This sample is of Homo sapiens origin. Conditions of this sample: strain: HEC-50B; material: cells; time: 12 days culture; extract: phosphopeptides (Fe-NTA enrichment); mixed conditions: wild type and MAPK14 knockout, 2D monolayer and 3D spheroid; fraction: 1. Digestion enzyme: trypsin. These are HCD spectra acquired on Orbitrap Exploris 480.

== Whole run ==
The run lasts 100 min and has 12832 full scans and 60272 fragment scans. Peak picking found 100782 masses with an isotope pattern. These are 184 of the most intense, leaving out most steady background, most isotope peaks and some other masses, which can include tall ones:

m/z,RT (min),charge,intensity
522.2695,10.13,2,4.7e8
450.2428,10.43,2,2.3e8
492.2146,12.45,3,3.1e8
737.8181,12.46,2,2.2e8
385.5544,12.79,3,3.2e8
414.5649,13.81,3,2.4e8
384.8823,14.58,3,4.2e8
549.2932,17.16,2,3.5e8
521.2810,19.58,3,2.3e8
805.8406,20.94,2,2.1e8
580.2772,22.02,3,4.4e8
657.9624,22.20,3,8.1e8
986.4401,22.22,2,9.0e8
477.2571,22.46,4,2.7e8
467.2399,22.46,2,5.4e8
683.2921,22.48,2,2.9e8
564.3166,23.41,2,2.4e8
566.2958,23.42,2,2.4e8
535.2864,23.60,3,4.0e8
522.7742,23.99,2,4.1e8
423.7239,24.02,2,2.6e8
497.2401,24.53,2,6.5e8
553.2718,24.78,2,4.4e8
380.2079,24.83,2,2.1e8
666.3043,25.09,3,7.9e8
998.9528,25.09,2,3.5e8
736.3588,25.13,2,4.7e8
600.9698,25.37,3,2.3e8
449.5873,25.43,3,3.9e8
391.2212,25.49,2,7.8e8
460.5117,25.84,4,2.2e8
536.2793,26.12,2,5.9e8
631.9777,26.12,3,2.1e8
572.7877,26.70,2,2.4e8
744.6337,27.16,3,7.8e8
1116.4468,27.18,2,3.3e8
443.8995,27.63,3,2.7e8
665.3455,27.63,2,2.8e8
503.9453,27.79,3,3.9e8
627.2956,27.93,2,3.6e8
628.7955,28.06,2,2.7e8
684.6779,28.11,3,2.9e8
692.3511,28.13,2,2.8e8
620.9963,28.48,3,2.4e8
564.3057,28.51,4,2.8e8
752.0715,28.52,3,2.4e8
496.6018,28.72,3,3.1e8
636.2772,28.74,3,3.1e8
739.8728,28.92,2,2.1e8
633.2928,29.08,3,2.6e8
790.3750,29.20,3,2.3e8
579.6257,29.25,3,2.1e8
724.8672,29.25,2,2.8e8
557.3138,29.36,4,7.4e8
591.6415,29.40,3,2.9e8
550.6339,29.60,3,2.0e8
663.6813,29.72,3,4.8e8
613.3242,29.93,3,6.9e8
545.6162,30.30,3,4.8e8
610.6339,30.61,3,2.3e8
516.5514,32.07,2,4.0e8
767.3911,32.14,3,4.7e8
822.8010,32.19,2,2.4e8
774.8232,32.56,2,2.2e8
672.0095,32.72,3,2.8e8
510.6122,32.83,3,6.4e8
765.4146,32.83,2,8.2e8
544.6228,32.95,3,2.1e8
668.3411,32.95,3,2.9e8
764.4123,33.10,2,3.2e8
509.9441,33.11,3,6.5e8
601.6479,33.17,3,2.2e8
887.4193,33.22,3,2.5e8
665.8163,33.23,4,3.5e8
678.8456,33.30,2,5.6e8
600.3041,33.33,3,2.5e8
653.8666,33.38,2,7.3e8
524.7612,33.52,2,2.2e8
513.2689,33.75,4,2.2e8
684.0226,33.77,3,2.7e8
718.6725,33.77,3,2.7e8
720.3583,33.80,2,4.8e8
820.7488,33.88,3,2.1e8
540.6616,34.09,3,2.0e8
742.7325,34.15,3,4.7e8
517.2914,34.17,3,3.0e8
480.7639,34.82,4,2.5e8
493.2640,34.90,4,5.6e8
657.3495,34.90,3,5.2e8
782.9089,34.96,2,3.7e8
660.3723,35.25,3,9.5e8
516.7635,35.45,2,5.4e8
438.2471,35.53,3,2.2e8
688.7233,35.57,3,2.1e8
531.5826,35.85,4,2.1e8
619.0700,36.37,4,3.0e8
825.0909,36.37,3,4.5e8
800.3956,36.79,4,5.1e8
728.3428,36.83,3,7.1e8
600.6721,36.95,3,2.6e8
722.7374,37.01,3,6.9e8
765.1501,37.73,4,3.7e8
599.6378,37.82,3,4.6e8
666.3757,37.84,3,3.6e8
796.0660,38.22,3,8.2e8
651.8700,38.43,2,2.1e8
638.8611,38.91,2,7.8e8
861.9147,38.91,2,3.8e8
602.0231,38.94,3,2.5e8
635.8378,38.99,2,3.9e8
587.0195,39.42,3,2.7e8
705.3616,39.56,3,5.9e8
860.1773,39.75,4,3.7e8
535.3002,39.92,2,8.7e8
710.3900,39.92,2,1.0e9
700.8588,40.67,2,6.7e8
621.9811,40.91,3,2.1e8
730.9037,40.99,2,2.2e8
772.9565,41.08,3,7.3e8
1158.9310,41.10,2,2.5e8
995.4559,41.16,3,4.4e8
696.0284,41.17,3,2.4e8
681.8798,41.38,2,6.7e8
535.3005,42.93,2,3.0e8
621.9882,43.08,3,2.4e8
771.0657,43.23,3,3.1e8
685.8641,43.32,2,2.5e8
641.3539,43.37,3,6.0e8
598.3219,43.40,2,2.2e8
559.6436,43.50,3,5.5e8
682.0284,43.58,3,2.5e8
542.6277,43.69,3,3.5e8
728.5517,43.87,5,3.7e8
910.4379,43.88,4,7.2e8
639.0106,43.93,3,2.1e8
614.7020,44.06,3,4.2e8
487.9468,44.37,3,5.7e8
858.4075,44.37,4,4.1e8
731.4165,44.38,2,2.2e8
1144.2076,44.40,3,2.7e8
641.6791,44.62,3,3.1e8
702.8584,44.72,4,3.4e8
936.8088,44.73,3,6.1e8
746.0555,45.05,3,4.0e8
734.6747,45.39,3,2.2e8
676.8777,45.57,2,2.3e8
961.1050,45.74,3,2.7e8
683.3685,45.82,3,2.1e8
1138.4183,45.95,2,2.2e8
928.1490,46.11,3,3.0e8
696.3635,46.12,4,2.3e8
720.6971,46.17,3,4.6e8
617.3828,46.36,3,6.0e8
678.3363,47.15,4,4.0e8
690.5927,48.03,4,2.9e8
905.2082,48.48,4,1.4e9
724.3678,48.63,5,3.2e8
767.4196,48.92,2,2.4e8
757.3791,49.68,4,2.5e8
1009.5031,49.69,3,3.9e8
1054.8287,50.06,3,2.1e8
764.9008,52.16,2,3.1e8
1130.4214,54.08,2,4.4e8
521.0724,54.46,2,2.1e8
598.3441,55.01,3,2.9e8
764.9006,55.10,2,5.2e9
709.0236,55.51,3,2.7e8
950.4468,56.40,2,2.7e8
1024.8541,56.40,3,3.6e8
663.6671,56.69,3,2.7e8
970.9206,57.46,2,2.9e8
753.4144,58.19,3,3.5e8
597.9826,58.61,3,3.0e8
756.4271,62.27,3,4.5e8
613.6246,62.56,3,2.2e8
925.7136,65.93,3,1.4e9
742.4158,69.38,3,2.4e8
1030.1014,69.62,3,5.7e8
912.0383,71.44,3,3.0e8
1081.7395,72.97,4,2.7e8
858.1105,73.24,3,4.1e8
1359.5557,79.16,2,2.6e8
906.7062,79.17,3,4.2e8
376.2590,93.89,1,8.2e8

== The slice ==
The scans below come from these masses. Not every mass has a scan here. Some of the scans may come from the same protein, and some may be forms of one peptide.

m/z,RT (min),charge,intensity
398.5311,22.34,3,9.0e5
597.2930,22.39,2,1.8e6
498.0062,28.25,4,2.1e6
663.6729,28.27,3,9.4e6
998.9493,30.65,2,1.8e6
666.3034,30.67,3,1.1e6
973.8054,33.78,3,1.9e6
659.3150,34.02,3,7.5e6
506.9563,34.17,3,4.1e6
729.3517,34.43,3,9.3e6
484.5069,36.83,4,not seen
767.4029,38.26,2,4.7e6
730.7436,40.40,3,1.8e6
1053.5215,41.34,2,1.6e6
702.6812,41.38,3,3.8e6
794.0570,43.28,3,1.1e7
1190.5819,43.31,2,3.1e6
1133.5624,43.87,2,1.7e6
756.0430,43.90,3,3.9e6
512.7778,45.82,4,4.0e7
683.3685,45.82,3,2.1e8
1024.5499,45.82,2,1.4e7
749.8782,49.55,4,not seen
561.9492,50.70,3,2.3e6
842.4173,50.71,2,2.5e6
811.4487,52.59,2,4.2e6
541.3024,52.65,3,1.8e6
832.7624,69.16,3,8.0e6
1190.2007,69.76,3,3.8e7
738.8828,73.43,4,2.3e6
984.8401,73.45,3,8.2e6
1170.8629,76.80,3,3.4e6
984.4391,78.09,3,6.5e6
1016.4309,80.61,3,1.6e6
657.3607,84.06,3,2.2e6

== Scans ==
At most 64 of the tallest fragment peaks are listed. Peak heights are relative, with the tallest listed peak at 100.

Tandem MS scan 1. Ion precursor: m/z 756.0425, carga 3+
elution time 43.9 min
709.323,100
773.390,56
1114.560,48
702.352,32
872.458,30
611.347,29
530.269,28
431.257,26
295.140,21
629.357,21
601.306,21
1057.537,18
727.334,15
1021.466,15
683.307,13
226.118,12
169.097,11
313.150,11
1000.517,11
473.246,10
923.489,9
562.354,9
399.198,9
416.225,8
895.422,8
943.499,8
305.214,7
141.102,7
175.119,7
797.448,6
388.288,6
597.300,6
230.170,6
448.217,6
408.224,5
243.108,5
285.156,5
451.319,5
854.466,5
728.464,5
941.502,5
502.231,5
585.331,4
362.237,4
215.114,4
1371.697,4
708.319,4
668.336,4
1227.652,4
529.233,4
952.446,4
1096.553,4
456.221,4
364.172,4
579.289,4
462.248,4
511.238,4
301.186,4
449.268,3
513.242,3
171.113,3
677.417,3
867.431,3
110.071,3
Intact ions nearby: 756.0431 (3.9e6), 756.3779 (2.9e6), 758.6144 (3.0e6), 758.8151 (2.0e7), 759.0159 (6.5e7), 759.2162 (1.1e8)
Interpretation: (tmtpro)-GS(ph)PTPAGSLGGGAVATAGGPGSR (firm)
Fragment matches:
175.119: y1
416.225: y4
473.246: y5
530.269: y6
601.306: y7
702.352: y8
773.390: y9
872.458: y10
943.499: y11
1000.517: y12
1057.537: y13
1114.560: y14
1227.652: y15
1371.697: y17
362.237: b1
529.233: b2
727.334: b4
895.422: b6
952.446: b7
399.198: y4-NH3
456.221: y5-NH3
513.242: y6-NH3
1096.553: y14-H2O
431.257: b2-H3PO4
629.357: b4-H3PO4
709.323: b4-H2O
797.448: b6-H3PO4
854.466: b7-H3PO4
941.502: b8-H3PO4
1021.466: b8-H2O
867.431: a6
141.102: internal PA-CO
169.097: internal PA
171.113: internal LG
226.118: internal PAG
243.108: internal GGGA
285.156: internal LGGG
313.150: internal PAGS
305.214: cleaved tag

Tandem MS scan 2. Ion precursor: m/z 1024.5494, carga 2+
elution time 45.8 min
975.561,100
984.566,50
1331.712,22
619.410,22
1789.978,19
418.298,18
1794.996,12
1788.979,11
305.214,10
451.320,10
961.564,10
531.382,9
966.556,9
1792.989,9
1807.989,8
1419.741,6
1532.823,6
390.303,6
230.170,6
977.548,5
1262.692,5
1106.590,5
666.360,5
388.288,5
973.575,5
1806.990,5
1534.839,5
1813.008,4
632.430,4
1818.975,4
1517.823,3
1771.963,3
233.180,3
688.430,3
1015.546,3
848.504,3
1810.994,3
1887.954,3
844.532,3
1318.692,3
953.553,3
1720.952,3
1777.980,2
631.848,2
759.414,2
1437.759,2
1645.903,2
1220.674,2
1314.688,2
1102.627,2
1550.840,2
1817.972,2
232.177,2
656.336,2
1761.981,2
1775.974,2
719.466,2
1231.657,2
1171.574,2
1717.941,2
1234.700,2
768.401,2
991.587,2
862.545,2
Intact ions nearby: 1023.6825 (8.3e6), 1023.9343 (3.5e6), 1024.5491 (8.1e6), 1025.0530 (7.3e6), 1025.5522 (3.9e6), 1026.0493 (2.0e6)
Interpretation: (tmtpro)-LITSEEERS(ph)PAK(tmtpro) (firm)
Fragment matches:
451.320: y1
619.410: y3
418.298: b1
531.382: b2
632.430: b3
719.466: b4
848.504: b5
977.548: b6
1106.590: b7
1262.692: b8
631.848: b8 2+
688.430: y4-H3PO4
768.401: y4-H2O
844.532: y5-H3PO4
973.575: y6-H3PO4
1102.627: y7-H3PO4
1231.657: y8-H3PO4
1318.692: y9-H3PO4
1419.741: y10-H3PO4
1532.823: y11-H3PO4
1331.712: b9-H3PO4
666.360: b9-H3PO4 2+
390.303: a1
1234.700: a8
975.561: precursor-H3PO4 2+
1015.546: precursor-H2O 2+
305.214: cleaved tag

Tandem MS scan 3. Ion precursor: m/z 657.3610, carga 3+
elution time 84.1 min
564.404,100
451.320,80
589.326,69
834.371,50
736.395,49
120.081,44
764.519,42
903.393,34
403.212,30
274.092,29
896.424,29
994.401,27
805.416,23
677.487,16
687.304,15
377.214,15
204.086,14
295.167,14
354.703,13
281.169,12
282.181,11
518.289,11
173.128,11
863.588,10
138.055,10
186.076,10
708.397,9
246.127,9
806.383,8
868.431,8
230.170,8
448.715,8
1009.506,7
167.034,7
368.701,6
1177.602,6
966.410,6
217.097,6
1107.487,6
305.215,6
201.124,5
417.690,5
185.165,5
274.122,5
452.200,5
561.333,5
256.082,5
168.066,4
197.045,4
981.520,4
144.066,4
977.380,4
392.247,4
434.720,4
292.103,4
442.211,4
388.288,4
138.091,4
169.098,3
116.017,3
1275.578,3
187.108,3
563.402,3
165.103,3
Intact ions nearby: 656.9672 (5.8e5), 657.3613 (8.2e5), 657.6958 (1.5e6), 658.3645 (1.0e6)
Interpretation: (tmtpro)-SGS(ph)AFC(cam)LVSILK(tmtpro) (good)
Fragment matches:
451.320: y1
564.404: y2
677.487: y3
764.519: y4
863.588: y5
392.247: b1
687.304: b4
834.371: b5
994.401: b6
1107.487: b7
518.289: b3-H3PO4
589.326: b4-H3PO4
736.395: b5-H3PO4
896.424: b6-H3PO4
1009.506: b7-H3PO4
1275.578: b9-H2O
966.410: a6
169.098: internal VS-H2O
173.128: internal SI-CO
187.108: internal VS
201.124: internal SI
246.127: internal C(cam)L-CO
274.122: internal C(cam)L
120.081: immonium F
305.215: cleaved tag

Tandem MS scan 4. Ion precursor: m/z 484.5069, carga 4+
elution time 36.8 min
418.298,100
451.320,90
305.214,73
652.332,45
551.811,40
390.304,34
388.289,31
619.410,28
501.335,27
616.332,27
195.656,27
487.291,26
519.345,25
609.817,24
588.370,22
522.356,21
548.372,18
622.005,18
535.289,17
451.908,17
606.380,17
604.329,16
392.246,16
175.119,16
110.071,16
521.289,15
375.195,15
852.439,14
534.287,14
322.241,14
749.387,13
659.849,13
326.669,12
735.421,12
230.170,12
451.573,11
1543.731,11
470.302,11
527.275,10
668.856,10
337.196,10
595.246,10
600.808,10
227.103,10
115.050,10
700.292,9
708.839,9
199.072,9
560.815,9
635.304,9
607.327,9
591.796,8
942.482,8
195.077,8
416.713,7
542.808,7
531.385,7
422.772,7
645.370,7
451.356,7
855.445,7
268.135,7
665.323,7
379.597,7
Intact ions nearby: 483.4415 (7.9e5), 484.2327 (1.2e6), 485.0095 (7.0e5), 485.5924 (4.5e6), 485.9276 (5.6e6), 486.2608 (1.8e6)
Relative to scan 2, the neutral mass is about 113.09 Da lighter. Shared peaks include that scan's b1, y1 and y3. Moved by the same mass: scan 2's b3 to 519.345 (b2 here), b4 to 606.380 (b3 here), b5 to 735.421 (b4 here).
Interpretation: (tmtpro)-ITSEEERS(ph)PAK(tmtpro) (firm)
Fragment matches:
451.320: y1
522.356: y2
619.410: y3
600.808: y7 2+
665.323: y8 2+
708.839: y9 2+
418.298: b1
519.345: b2
606.380: b3
735.421: b4
422.772: y5-H3PO4 2+
487.291: y6-H3PO4 2+
527.275: y6-H2O 2+
551.811: y7-H3PO4 2+
591.796: y7-H2O 2+
616.332: y8-H3PO4 2+
659.849: y9-H3PO4 2+
501.335: b2-H2O
588.370: b3-H2O
609.817: b8-H3PO4 2+
390.304: a1
305.214: cleaved tag

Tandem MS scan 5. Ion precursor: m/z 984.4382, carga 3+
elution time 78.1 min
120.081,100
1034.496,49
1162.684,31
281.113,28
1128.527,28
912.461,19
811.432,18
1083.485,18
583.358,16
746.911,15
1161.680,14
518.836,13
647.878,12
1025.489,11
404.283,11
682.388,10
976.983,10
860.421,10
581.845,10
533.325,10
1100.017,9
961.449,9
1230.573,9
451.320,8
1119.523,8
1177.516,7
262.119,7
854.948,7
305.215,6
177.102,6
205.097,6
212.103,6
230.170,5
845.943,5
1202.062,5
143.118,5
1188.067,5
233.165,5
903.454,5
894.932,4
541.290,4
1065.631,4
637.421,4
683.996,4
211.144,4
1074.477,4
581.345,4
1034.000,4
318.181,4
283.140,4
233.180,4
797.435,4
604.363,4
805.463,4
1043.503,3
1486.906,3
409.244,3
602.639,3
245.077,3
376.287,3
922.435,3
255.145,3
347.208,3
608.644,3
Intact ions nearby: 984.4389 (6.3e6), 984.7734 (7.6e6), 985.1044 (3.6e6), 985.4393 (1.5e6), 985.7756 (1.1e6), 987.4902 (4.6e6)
Interpretation: (tmtpro)-VEAK(tmtpro)EES(ph)EESDEDMGFGLFD (firm)
Fragment matches:
281.113: y2
404.283: b1
533.325: b2
604.363: b3
518.836: b4 2+
583.358: b5 2+
647.878: b6 2+
860.421: b9 2+
961.449: b11 2+
1083.485: b13 2+
1177.516: b15 2+
682.388: b7-H3PO4 2+
746.911: b8-H3PO4 2+
811.432: b9-H3PO4 2+
854.948: b10-H3PO4 2+
894.932: b10-H2O 2+
912.461: b11-H3PO4 2+
976.983: b12-H3PO4 2+
1034.496: b13-H3PO4 2+
1074.477: b13-H2O 2+
1100.017: b14-H3PO4 2+
1128.527: b15-H3PO4 2+
1202.062: b16-H3PO4 2+
1230.573: b17-H3PO4 2+
376.287: a1
177.102: internal GF-CO
205.097: internal GF
245.077: internal DE
262.119: internal GFG
318.181: internal FGL
120.081: immonium F
305.215: cleaved tag

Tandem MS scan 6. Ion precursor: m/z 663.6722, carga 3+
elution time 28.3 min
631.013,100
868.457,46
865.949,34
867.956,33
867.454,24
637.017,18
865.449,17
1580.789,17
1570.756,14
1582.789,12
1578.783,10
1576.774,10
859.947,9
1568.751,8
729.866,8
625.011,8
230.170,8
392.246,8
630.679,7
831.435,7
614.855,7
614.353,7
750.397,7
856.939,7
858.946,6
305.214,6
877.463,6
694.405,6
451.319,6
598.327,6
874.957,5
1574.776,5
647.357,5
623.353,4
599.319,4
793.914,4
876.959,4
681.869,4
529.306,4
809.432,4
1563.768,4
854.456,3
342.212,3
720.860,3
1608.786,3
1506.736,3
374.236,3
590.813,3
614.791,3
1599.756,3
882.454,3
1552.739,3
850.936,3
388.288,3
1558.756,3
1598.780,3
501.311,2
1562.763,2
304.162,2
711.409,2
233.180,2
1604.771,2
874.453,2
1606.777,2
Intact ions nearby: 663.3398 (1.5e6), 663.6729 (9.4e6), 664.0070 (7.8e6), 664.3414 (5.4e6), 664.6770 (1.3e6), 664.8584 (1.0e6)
Interpretation: (tmtpro)-SHS(ph)LSGARDNEK(tmtpro) (firm)
Fragment matches:
451.319: y1
694.405: y3
809.432: y4
590.813: y8 2+
647.357: y9 2+
392.246: b1
529.306: b2
681.869: y10-H3PO4 2+
750.397: y11-H3PO4 2+
598.327: b3-H3PO4
711.409: b4-H3PO4
599.319: b9-H3PO4 2+
720.860: b11-H3PO4 2+
501.311: a2
631.013: precursor-H3PO4 3+
305.214: cleaved tag

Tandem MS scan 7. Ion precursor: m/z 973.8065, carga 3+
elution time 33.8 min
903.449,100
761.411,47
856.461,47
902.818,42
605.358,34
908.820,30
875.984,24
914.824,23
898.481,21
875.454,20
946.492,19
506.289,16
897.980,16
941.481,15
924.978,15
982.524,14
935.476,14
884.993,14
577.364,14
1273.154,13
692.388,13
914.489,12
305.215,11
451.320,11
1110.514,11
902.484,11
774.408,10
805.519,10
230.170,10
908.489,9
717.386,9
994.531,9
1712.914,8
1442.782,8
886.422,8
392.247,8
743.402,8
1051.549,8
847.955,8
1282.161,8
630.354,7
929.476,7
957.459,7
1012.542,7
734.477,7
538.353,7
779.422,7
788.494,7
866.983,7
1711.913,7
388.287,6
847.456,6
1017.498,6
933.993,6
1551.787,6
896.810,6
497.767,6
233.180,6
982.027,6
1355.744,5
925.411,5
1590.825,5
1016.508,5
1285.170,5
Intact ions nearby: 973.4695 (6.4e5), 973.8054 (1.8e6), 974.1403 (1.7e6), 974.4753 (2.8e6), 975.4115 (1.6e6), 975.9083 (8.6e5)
Interpretation: (tmtpro)-SNVSS(ph)PAT(ph)PTASSSSSTTPTRK(tmtpro) (firm)
Fragment matches:
451.320: y1
805.519: y4
1355.744: y10
1442.782: y11
1711.913: y14
856.461: y14 2+
392.247: b1
506.289: b2
605.358: b3
692.388: b4
788.494: y4-NH3
847.456: y14-H2O 2+
847.955: y14-NH3 2+
897.980: y15-H3PO4 2+
982.027: y17-H3PO4 2+
761.411: b5-H3PO4
1110.514: b8-H3PO4
577.364: a3
305.215: cleaved tag
898.481: y15-H3PO4 2+ iso1
1712.914: y14 iso1

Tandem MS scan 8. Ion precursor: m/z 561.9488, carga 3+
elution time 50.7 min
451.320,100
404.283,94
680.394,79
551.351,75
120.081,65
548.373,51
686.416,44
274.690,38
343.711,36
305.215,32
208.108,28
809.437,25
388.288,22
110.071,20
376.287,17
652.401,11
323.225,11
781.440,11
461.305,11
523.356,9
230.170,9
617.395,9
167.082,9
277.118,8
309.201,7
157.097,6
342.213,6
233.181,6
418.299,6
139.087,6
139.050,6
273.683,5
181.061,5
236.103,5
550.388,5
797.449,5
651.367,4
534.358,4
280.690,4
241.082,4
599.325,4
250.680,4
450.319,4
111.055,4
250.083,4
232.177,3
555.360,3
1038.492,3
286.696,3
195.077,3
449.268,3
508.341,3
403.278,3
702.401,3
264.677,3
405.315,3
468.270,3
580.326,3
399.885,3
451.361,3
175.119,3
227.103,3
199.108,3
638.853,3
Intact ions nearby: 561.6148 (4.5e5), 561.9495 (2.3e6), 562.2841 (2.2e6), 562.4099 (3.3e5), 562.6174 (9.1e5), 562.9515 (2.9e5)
Interpretation: (tmtpro)-VFEEC(cam)S(ph)PK(tmtpro) (firm)
Fragment matches:
451.320: y1
548.373: y2
274.690: y2 2+
404.283: b1
551.351: b2
680.394: b3
809.437: b4
617.395: y3-H3PO4
309.201: y3-H3PO4 2+
1038.492: b6-H3PO4
376.287: a1
523.356: a2
652.401: a3
781.440: a4
277.118: internal FE
120.081: immonium F
305.215: cleaved tag

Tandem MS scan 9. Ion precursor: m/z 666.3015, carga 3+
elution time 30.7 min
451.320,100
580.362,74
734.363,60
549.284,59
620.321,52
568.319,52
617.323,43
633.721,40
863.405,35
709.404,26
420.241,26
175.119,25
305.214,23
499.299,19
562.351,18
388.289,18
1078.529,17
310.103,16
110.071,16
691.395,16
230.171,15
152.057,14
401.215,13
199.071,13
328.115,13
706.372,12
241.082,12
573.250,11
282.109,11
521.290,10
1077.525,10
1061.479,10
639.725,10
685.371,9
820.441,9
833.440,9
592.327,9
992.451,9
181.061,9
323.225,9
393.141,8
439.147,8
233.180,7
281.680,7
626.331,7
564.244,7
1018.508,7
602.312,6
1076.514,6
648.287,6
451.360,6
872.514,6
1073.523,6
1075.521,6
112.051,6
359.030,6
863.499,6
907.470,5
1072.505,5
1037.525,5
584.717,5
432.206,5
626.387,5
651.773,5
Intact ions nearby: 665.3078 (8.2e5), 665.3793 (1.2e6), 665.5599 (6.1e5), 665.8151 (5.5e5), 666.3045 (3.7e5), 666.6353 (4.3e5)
Interpretation: (tmtpro)-DEANEES(ph)EEEK(tmtpro) (firm)
Fragment matches:
451.320: y1
580.362: y2
709.404: y3
420.241: b1
549.284: b2
620.321: b3
734.363: b4
863.405: b5
992.451: b6
562.351: y2-H2O
281.680: y2-H2O 2+
691.395: y3-H2O
820.441: y4-H2O
907.470: y5-H3PO4
602.312: b3-H2O
1061.479: b7-H3PO4
521.290: a2
592.327: a3
706.372: a4
305.214: cleaved tag

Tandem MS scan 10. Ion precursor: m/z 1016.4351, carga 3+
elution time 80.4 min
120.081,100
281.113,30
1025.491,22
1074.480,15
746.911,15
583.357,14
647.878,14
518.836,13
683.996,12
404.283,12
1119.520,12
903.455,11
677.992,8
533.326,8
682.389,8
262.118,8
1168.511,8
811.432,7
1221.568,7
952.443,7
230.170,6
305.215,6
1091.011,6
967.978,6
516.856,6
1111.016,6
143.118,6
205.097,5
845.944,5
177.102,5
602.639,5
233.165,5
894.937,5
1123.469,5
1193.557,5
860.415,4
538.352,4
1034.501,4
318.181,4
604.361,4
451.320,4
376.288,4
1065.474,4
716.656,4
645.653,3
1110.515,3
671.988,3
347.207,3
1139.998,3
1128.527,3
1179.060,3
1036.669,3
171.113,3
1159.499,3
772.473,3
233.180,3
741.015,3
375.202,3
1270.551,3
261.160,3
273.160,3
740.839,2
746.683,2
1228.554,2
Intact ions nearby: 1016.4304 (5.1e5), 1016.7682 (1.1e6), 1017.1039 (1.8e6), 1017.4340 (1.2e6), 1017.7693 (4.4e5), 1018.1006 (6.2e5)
Relative to scan 5, the neutral mass is about 95.99 Da heavier. Recurring here: that scan's b1, b2, b3, b4 2+, b5 2+, b6 2+, b9 2+ and y2.
Interpretation: (tmtpro)-VEAK(tmtpro)EES(ph)EES(ph)DEDM(ox)GFGLFD (good)
Fragment matches:
281.113: y2
404.283: b1
533.326: b2
604.361: b3
1036.669: b4
518.836: b4 2+
583.357: b5 2+
647.878: b6 2+
860.415: b9 2+
1123.469: b13 2+
682.389: b7-H3PO4 2+
746.911: b8-H3PO4 2+
811.432: b9-H3PO4 2+
894.937: b10-H3PO4 2+
952.443: b11-H3PO4 2+
1074.480: b13-H3PO4 2+
376.288: a1
143.118: internal GL-CO
171.113: internal GL
177.102: internal GF-CO
205.097: internal GF
233.165: internal LF-CO
261.160: internal LF
262.118: internal GFG
318.181: internal FGL
375.202: internal GFGL
120.081: immonium F
305.215: cleaved tag

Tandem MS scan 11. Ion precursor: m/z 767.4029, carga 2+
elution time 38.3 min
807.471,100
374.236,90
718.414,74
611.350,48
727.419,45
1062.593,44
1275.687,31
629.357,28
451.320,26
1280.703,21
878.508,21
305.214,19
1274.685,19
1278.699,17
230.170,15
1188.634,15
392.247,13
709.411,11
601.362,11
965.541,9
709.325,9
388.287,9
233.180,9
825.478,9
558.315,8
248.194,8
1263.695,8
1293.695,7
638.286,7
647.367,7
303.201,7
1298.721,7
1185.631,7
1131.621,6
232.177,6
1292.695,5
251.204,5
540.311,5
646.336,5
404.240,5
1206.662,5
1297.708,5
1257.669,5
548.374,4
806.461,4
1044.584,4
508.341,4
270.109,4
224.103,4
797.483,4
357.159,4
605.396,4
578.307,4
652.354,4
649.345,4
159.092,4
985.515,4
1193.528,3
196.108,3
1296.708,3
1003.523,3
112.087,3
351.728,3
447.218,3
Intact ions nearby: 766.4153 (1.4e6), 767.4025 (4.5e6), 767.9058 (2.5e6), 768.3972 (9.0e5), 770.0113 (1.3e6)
Interpretation: (tmtpro)-S(ph)PSAPVC(cam)K(tmtpro) (firm)
Fragment matches:
451.320: y1
611.350: y2
807.471: y4
404.240: y4 2+
878.508: y5
965.541: y6
1062.593: y7
1044.584: y7-H2O
558.315: b3-H3PO4
638.286: b3-H2O
629.357: b4-H3PO4
709.325: b4-H2O
825.478: b6-H3PO4
985.515: b7-H3PO4
718.414: precursor-H3PO4 2+
357.159: internal PVC(cam)
305.214: cleaved tag

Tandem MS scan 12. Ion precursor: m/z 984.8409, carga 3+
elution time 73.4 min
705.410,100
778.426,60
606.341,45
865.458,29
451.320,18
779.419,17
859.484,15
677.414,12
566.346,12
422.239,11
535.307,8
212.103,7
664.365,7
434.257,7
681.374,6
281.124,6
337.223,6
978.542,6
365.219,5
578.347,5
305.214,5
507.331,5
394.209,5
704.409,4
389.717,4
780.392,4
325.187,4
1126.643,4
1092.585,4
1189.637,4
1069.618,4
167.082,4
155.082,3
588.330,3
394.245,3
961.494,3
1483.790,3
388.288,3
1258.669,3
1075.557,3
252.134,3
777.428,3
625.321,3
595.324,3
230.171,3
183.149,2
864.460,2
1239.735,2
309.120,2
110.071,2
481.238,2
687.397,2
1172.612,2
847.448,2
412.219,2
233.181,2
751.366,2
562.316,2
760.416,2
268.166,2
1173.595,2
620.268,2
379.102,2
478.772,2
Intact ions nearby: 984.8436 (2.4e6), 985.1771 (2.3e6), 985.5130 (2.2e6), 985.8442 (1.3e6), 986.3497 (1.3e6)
Interpretation: (tmtpro)-ETAVPGPLGIEDIS(ph)PNLSPDDK(tmtpro) (firm)
Fragment matches:
451.320: y1
566.346: y2
681.374: y3
778.426: y4
389.717: y4 2+
865.458: y5
978.542: y6
1092.585: y7
1189.637: y8
595.324: y8 2+
434.257: b1
535.307: b2
606.341: b3
705.410: b4
859.484: b6
1069.618: b8
1126.643: b9
1239.735: b10
1483.790: b12
760.416: y4-H2O
847.448: y5-H2O
1075.557: y7-NH3
1172.612: y8-NH3
1258.669: y9-H3PO4
588.330: b3-H2O
687.397: b4-H2O
578.347: a3
677.414: a4
155.082: internal PG
212.103: internal PN
252.134: internal PGP
268.166: internal AVP
325.187: internal PNL
365.219: internal PGPL
379.102: internal S(ph)PN
412.219: internal PNLS
422.239: internal PGPLG
625.321: internal PLGIED
305.214: cleaved tag

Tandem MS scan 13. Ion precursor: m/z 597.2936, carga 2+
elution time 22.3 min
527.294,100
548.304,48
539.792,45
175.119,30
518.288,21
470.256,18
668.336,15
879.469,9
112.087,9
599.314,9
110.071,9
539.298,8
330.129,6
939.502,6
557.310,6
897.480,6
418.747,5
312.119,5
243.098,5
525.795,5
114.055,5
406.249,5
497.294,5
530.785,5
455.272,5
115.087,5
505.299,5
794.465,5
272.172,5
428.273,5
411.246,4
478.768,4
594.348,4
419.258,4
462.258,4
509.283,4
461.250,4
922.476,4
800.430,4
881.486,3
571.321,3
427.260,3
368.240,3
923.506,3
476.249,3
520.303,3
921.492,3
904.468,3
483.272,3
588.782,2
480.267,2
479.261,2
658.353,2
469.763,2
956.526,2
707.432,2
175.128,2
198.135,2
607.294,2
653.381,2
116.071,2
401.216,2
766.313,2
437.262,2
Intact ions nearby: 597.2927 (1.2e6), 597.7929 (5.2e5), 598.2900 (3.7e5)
Interpretation: (ac)-AESLRS(ph)PRR (firm)
Fragment matches:
175.119: y1
428.273: y3
476.249: y7 2+
114.055: b1
243.098: b2
330.129: b3
599.314: b5
766.313: b6
411.246: y3-NH3
497.294: y4-H3PO4
427.260: y7-H3PO4 2+
312.119: b3-H2O
668.336: b6-H3PO4
921.492: b8-H3PO4
461.250: b8-H3PO4 2+
571.321: a5
548.304: precursor-H3PO4 2+
588.782: precursor-NH3 2+
112.087: immonium R-NH3

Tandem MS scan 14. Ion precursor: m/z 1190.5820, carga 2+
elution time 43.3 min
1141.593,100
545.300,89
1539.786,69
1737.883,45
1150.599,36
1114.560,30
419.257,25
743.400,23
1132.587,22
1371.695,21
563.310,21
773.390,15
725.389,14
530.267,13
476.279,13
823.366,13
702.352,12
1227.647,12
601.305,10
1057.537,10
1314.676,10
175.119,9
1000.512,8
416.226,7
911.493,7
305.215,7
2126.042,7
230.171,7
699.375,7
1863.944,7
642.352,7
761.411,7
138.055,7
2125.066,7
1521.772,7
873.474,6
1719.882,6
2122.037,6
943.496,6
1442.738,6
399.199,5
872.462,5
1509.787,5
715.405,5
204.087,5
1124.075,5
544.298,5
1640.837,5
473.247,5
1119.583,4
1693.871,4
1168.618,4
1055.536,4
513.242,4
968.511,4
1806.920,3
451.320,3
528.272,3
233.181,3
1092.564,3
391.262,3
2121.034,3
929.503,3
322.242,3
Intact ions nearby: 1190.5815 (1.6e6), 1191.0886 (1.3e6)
Against scan 1, this peptide measures about 114.04 Da heavier. Recurring here: that scan's y9, y10, y11, y12, y13, y14, y15 and y17. Moved by the same mass: scan 1's b1 to 476.279 (b2 here).
Interpretation: (tmtpro)-NGS(ph)PTPAGSLGGGAVATAGGPGSR (firm)
Fragment matches:
175.119: y1
416.226: y4
473.247: y5
530.267: y6
601.305: y7
702.352: y8
773.390: y9
872.462: y10
943.496: y11
1000.512: y12
1057.537: y13
1114.560: y14
1227.647: y15
1314.676: y16
1371.695: y17
1442.738: y18
1539.786: y19
1640.837: y20
1737.883: y21
419.257: b1
476.279: b2
399.199: y4-NH3
513.242: y6-NH3
1521.772: y19-H2O
1719.882: y21-H2O
1806.920: y22-H3PO4
1863.944: y23-H3PO4
545.300: b3-H3PO4
642.352: b4-H3PO4
743.400: b5-H3PO4
823.366: b5-H2O
911.493: b7-H3PO4
968.511: b8-H3PO4
1055.536: b9-H3PO4
1168.618: b10-H3PO4
1509.787: b15-H3PO4
391.262: a1
1141.593: precursor-H3PO4 2+
305.215: cleaved tag

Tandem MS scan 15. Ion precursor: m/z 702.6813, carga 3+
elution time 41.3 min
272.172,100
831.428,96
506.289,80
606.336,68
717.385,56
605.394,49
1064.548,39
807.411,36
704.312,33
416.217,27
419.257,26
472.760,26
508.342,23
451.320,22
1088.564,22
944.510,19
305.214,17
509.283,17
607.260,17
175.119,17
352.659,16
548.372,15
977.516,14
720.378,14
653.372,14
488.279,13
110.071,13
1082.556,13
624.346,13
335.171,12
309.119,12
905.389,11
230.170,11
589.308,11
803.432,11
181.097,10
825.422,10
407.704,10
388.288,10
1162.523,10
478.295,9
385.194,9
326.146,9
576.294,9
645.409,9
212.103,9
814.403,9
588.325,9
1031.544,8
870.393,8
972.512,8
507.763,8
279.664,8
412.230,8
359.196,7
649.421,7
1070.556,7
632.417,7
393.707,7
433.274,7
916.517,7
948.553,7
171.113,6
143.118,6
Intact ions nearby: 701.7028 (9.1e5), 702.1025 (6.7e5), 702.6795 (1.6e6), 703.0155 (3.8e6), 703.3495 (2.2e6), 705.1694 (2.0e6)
Interpretation: (tmtpro)-NSPNNISGISNPPGT(ph)PR (firm)
Fragment matches:
175.119: y1
272.172: y2
607.260: y5
704.312: y6
352.659: y6 2+
905.389: y8
1162.523: y11
419.257: b1
506.289: b2
717.385: b4
831.428: b5
944.510: b6
1031.544: b7
1088.564: b8
412.230: y4-H3PO4
509.283: y5-H3PO4
606.336: y6-H3PO4
720.378: y7-H3PO4
807.411: y8-H3PO4
977.516: y10-H3PO4
1064.548: y11-H3PO4
488.279: b2-H2O
814.403: b5-NH3
1070.556: b8-H2O
478.295: a2
803.432: a5
916.517: a6
143.118: internal GI-CO
171.113: internal GI
212.103: internal PN
326.146: internal PNN
305.214: cleaved tag

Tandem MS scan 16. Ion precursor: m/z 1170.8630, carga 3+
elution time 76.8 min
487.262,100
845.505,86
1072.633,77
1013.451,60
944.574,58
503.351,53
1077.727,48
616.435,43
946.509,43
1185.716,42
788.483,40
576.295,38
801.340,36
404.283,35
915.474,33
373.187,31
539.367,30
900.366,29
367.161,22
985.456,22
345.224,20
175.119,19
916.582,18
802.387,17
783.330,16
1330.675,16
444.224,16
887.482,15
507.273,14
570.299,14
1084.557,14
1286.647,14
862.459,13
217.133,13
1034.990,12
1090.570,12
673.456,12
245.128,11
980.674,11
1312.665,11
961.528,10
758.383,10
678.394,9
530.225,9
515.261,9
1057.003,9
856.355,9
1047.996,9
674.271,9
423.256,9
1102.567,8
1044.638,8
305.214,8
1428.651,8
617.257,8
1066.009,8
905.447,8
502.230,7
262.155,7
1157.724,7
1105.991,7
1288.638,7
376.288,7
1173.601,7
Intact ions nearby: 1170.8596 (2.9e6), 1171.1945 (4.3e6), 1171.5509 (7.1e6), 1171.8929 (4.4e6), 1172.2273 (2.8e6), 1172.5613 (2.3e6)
Interpretation: (tmtpro)-SDS(ph)PEIPFQAAAGPSDGLDASS(ph)PGNSFVGLR (fair); else (tmtpro)-SDS(ph)PEIPFQAAAGPSDGLDAS(ph)SPGNSFVGLR (speculative)
Fragment matches (best match):
175.119: y1
345.224: y3
678.394: y6
946.509: y9
507.273: b2
674.271: b3
900.366: b5
1013.451: b6
1102.567: y11-H3PO4
1173.601: y12-H3PO4
1288.638: y13-H3PO4
576.295: b3-H3PO4
802.387: b5-H3PO4
915.474: b6-H3PO4
985.456: a6
373.187: internal PFQ
444.224: internal PFQA
515.261: internal PFQAA
305.214: cleaved tag

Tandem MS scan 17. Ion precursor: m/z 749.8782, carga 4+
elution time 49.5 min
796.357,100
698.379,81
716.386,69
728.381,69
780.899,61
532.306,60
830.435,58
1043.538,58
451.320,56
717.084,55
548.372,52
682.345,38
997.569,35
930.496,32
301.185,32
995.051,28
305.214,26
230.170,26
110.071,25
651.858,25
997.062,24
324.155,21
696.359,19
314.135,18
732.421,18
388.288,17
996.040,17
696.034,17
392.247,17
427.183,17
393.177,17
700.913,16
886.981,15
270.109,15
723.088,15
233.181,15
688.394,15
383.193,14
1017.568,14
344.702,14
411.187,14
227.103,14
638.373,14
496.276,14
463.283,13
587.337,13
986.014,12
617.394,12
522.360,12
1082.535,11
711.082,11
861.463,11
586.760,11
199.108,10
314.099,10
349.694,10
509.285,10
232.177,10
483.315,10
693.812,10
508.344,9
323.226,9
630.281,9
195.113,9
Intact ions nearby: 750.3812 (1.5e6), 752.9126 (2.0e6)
Interpretation: (tmtpro)-SAS(ph)PSPPESLVEEERPSGPGGGGK(tmtpro) (firm)
Fragment matches:
451.320: y1
508.344: y2
1017.568: y9
509.285: y9 2+
587.337: y10 2+
651.858: y11 2+
716.386: y12 2+
780.899: y13 2+
830.435: y14 2+
886.981: y15 2+
930.496: y16 2+
1043.538: y18 2+
696.034: y18 3+
728.381: y19 3+
392.247: b1
463.283: b2
630.281: b3
986.014: y17-H2O 2+
532.306: b3-H3PO4
796.357: b5-H2O
195.113: internal PP
199.108: internal PE-CO
227.103: internal PE
314.135: internal PES
324.155: internal PPE
411.187: internal SPPE
305.214: cleaved tag

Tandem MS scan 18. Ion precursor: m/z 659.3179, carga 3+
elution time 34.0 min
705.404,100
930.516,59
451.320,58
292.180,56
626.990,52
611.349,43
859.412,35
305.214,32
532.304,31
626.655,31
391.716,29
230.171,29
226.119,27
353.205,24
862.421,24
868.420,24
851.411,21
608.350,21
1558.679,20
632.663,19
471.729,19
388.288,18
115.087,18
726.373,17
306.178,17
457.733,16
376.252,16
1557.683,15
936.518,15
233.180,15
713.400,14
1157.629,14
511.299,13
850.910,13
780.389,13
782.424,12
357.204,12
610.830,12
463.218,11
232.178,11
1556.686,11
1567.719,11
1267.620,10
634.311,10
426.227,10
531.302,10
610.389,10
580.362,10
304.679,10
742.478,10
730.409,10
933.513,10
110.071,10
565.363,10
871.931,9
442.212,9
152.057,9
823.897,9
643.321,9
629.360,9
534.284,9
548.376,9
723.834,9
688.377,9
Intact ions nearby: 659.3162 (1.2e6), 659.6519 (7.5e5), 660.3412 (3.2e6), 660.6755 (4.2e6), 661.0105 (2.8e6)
Interpretation: (tmtpro)-HRDS(ph)C(cam)PLDC(cam)K(tmtpro) (firm)
Fragment matches:
451.320: y1
611.349: y2
306.178: y2 2+
726.373: y3
936.518: y5
713.400: b3
357.204: b3 2+
580.362: b2-H2O
782.424: b4-H3PO4
391.716: b4-H3PO4 2+
471.729: b5-H3PO4 2+
1267.620: b8-H3PO4
634.311: b8-H3PO4 2+
626.655: precursor-H3PO4 3+
110.071: immonium H
305.214: cleaved tag
626.990: precursor-H3PO4 3+ iso1

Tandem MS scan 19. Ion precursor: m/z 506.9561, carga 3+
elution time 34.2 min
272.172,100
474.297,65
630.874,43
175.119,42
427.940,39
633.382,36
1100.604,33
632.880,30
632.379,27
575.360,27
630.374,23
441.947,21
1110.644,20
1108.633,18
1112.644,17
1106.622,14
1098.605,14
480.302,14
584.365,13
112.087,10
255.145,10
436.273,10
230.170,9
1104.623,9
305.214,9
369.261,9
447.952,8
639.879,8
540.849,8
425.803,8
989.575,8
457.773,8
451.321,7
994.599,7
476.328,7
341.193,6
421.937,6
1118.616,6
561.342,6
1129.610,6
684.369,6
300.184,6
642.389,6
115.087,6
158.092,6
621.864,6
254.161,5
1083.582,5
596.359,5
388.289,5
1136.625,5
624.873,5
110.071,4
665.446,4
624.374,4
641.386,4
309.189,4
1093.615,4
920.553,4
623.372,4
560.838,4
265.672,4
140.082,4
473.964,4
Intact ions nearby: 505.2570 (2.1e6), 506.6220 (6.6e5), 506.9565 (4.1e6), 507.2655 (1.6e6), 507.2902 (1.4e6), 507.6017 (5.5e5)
Interpretation: (tmtpro)-K(tmtpro)ITES(ph)PR (firm)
Fragment matches:
175.119: y1
272.172: y2
369.261: b1 2+
425.803: b2 2+
476.328: b3 2+
540.849: b4 2+
158.092: y1-NH3
254.161: y2-H2O
255.145: y2-NH3
341.193: y3-H3PO4
684.369: y6-H3PO4
575.360: b5-H3PO4 2+
474.297: precursor-H3PO4 3+
112.087: immonium R-NH3
305.214: cleaved tag

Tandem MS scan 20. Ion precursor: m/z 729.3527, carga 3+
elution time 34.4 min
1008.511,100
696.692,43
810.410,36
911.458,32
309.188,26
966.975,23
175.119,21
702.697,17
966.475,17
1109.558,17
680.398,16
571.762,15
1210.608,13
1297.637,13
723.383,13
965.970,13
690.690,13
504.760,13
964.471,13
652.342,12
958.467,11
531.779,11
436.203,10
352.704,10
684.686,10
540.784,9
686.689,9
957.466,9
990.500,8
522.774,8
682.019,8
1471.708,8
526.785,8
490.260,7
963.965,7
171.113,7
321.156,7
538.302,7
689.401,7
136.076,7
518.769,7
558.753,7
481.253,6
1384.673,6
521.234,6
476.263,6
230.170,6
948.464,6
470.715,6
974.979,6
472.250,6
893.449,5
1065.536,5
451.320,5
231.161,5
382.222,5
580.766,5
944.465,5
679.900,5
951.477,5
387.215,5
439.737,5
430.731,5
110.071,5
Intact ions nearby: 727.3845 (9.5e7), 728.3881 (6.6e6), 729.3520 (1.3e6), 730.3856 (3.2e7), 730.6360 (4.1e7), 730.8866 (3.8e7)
Interpretation: (tmtpro)-RSS(ph)SSSTTPTSANSLYR (fair); else (tmtpro)-RS(ph)SSSSTTPTSANSLYR (speculative)
Fragment matches (best match):
175.119: y1
538.302: y4
652.342: y5
723.383: y6
810.410: y7
911.458: y8
1008.511: y9
504.760: y9 2+
1109.558: y10
1210.608: y11
1297.637: y12
1384.673: y13
1471.708: y14
231.161: b1 2+
321.156: y2-NH3
893.449: y8-H2O
990.500: y9-H2O
309.188: b3-H3PO4 2+
352.704: b4-H3PO4 2+
436.203: b5-H2O 2+
439.737: b6-H3PO4 2+
490.260: b7-H3PO4 2+
540.784: b8-H3PO4 2+
580.766: b8-H2O 2+
696.692: precursor-H3PO4 3+
136.076: immonium Y

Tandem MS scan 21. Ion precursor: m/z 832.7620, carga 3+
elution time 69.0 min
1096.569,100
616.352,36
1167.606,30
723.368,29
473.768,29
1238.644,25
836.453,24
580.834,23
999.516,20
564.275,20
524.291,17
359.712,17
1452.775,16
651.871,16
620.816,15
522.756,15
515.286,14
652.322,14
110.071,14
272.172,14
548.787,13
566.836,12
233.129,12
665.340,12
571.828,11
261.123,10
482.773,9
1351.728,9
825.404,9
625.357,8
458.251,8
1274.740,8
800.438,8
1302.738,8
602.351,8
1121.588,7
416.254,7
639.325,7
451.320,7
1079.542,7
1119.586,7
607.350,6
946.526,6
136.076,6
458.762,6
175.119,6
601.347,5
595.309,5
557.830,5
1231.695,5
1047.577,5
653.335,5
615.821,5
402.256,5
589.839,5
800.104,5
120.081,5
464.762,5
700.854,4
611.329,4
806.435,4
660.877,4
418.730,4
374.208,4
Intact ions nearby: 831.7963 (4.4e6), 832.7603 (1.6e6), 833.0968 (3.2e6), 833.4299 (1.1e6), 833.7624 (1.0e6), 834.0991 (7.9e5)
Interpretation: (tmtpro)-RTSS(ph)LDTLAAPYLAGHWPR (tentative); else (tmtpro)-RTS(ph)SLDTLAAPYLAGHWPR (speculative); else (tmtpro)-RT(ph)SSLDTLAAPYLAGHWPR (speculative)
Fragment matches (best match):
175.119: y1
272.172: y2
458.251: y3
595.309: y4
723.368: y6
836.453: y7
418.730: y7 2+
999.516: y8
1096.569: y9
548.787: y9 2+
1167.606: y10
1238.644: y11
1351.728: y12
1452.775: y13
522.756: b6 2+
665.340: b9 2+
700.854: b10 2+
1079.542: y9-NH3
359.712: b4-H3PO4 2+
416.254: b5-H3PO4 2+
946.526: b6-H3PO4
473.768: b6-H3PO4 2+
1047.577: b7-H3PO4
524.291: b7-H3PO4 2+
564.275: b7-H2O 2+
580.834: b8-H3PO4 2+
620.816: b8-H2O 2+
1231.695: b9-H3PO4
616.352: b9-H3PO4 2+
1302.738: b10-H3PO4
651.871: b10-H3PO4 2+
800.104: precursor-H3PO4 3+
233.129: internal PY-CO
261.123: internal PY
374.208: internal PYL
639.325: internal PYLAGH
110.071: immonium H
136.076: immonium Y
800.438: precursor-H3PO4 3+ iso1

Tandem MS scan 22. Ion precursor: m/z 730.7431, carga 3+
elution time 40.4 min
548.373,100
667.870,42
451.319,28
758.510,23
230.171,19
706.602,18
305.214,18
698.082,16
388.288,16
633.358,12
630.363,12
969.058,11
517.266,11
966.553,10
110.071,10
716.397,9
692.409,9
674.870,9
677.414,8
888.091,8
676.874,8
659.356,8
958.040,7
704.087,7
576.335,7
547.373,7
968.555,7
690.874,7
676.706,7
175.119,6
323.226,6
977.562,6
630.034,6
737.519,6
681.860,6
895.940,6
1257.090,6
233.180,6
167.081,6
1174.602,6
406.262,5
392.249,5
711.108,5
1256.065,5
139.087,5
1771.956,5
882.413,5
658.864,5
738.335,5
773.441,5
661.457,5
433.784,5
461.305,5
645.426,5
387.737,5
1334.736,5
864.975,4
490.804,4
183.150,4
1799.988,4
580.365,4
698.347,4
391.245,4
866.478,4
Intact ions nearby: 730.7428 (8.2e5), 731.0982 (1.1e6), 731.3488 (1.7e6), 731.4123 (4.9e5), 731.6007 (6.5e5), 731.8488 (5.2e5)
Interpretation: (tmtpro)-K(tmtpro)ENGNNS(ph)PLPK(tmtpro) (firm)
Fragment matches:
451.319: y1
548.373: y2
661.457: y3
758.510: y4
737.519: b1
433.784: b2 2+
490.804: b3 2+
576.335: b5 2+
633.358: b6 2+
1334.736: b7-H3PO4
667.870: b7-H3PO4 2+
716.397: b8-H3PO4 2+
698.082: precursor-H3PO4 3+
305.214: cleaved tag

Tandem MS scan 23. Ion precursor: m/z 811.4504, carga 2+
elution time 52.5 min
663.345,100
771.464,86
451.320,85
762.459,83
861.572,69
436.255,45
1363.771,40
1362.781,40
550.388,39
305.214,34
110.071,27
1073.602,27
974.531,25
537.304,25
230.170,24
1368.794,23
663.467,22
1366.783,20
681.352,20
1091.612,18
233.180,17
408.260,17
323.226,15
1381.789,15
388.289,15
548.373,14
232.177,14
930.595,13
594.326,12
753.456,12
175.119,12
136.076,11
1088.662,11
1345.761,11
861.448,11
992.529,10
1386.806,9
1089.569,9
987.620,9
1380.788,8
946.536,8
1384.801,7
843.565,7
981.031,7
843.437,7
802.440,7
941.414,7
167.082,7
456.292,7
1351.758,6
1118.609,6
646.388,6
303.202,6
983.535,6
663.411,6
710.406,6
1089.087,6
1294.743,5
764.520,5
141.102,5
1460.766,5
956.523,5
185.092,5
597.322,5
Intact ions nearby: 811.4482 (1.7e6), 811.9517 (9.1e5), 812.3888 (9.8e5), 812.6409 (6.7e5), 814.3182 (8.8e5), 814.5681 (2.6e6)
Interpretation: (tmtpro)-MTGS(ph)PTLVK(tmtpro) (firm)
Fragment matches:
451.320: y1
550.388: y2
663.467: y3
764.520: y4
861.572: y5
436.255: b1
537.304: b2
594.326: b3
843.565: y5-H2O
930.595: y6-H3PO4
987.620: y7-H3PO4
1088.662: y8-H3PO4
663.345: b4-H3PO4
861.448: b6-H3PO4
941.414: b6-H2O
974.531: b7-H3PO4
1073.602: b8-H3PO4
408.260: a1
762.459: precursor-H3PO4 2+
802.440: precursor-H2O 2+
305.214: cleaved tag

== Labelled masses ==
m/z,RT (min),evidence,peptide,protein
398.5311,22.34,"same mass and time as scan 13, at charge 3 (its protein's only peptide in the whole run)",(ac)-AESLRS(ph)PRR,RPAIN (rests on one peptide)
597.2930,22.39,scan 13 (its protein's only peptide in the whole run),(ac)-AESLRS(ph)PRR,RPAIN (rests on one peptide)
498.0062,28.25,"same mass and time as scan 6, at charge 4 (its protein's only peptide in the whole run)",(tmtpro)-SHS(ph)LSGARDNEK(tmtpro),TMEM184B (rests on one peptide)
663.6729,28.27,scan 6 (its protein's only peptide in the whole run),(tmtpro)-SHS(ph)LSGARDNEK(tmtpro),TMEM184B (rests on one peptide)
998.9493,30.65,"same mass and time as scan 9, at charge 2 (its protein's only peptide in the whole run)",(tmtpro)-DEANEES(ph)EEEK(tmtpro),FAM161A (rests on one peptide)
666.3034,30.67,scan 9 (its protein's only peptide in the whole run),(tmtpro)-DEANEES(ph)EEEK(tmtpro),FAM161A (rests on one peptide)
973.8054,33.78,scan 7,(tmtpro)-SNVSS(ph)PAT(ph)PTASSSSSTTPTRK(tmtpro),TP53BP1
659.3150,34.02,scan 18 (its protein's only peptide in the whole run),(tmtpro)-HRDS(ph)C(cam)PLDC(cam)K(tmtpro),SRSF3 (rests on one peptide)
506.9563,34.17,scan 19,(tmtpro)-K(tmtpro)ITES(ph)PR,TP53BP1
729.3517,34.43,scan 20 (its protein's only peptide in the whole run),(tmtpro)-RSS(ph)SSSTTPTSANSLYR (site uncertain),CGNL1 (rests on one peptide)
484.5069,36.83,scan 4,(tmtpro)-ITSEEERS(ph)PAK(tmtpro),TP53BP1
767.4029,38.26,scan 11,(tmtpro)-S(ph)PSAPVC(cam)K(tmtpro),FAM117B
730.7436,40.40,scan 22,(tmtpro)-K(tmtpro)ENGNNS(ph)PLPK(tmtpro),FAM117B
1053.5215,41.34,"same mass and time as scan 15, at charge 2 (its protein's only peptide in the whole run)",(tmtpro)-NSPNNISGISNPPGT(ph)PR,SSBP3 (rests on one peptide)
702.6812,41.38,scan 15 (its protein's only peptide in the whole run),(tmtpro)-NSPNNISGISNPPGT(ph)PR,SSBP3 (rests on one peptide)
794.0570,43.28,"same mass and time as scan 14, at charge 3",(tmtpro)-NGS(ph)PTPAGSLGGGAVATAGGPGSR,FAM117B
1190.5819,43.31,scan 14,(tmtpro)-NGS(ph)PTPAGSLGGGAVATAGGPGSR,FAM117B
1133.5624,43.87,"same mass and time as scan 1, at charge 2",(tmtpro)-GS(ph)PTPAGSLGGGAVATAGGPGSR,FAM117B
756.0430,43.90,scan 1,(tmtpro)-GS(ph)PTPAGSLGGGAVATAGGPGSR,FAM117B
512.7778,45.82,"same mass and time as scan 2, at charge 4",(tmtpro)-LITSEEERS(ph)PAK(tmtpro),TP53BP1
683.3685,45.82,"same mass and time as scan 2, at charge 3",(tmtpro)-LITSEEERS(ph)PAK(tmtpro),TP53BP1
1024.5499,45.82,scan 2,(tmtpro)-LITSEEERS(ph)PAK(tmtpro),TP53BP1
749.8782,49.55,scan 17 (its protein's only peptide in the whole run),(tmtpro)-SAS(ph)PSPPESLVEEERPSGPGGGGK(tmtpro),TLE2 (rests on one peptide)
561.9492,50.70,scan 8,(tmtpro)-VFEEC(cam)S(ph)PK(tmtpro),FAM117B
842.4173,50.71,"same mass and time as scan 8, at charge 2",(tmtpro)-VFEEC(cam)S(ph)PK(tmtpro),FAM117B
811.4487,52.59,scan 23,(tmtpro)-MTGS(ph)PTLVK(tmtpro),FOXP4
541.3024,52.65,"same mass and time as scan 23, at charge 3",(tmtpro)-MTGS(ph)PTLVK(tmtpro),FOXP4
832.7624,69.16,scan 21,(tmtpro)-RTSS(ph)LDTLAAPYLAGHWPR (site uncertain),FAM117B
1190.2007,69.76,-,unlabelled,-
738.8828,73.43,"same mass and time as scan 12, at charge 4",(tmtpro)-ETAVPGPLGIEDIS(ph)PNLSPDDK(tmtpro),TP53BP1
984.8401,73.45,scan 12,(tmtpro)-ETAVPGPLGIEDIS(ph)PNLSPDDK(tmtpro),TP53BP1
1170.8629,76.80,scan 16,(tmtpro)-SDS(ph)PEIPFQAAAGPSDGLDASS(ph)PGNSFVGLR (site uncertain),TP53BP1
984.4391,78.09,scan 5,(tmtpro)-VEAK(tmtpro)EES(ph)EESDEDMGFGLFD,RPLP0P6 (or a close relative)
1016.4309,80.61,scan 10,(tmtpro)-VEAK(tmtpro)EES(ph)EES(ph)DEDM(ox)GFGLFD,RPLP0P6 (or a close relative)
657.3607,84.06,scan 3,(tmtpro)-SGS(ph)AFC(cam)LVSILK(tmtpro),FAM117B

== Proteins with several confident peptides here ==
- Scans 1, 3, 8, 11, 14, 21 and 22: 7 peptides of Protein FAM117B (FAM117B, Q6P1L5). These scans cover residues 8-31, 192-199, 217-235, 443-453, 479-486 and 508-519 of its 589 residues.
- Scans 2, 4, 7, 12, 16 and 19: 6 peptides of TP53-binding protein 1 (TP53BP1, Q12888). These scans cover residues 1413-1434, 1460-1490, 1631-1658 and 1670-1681 of its 1972 residues.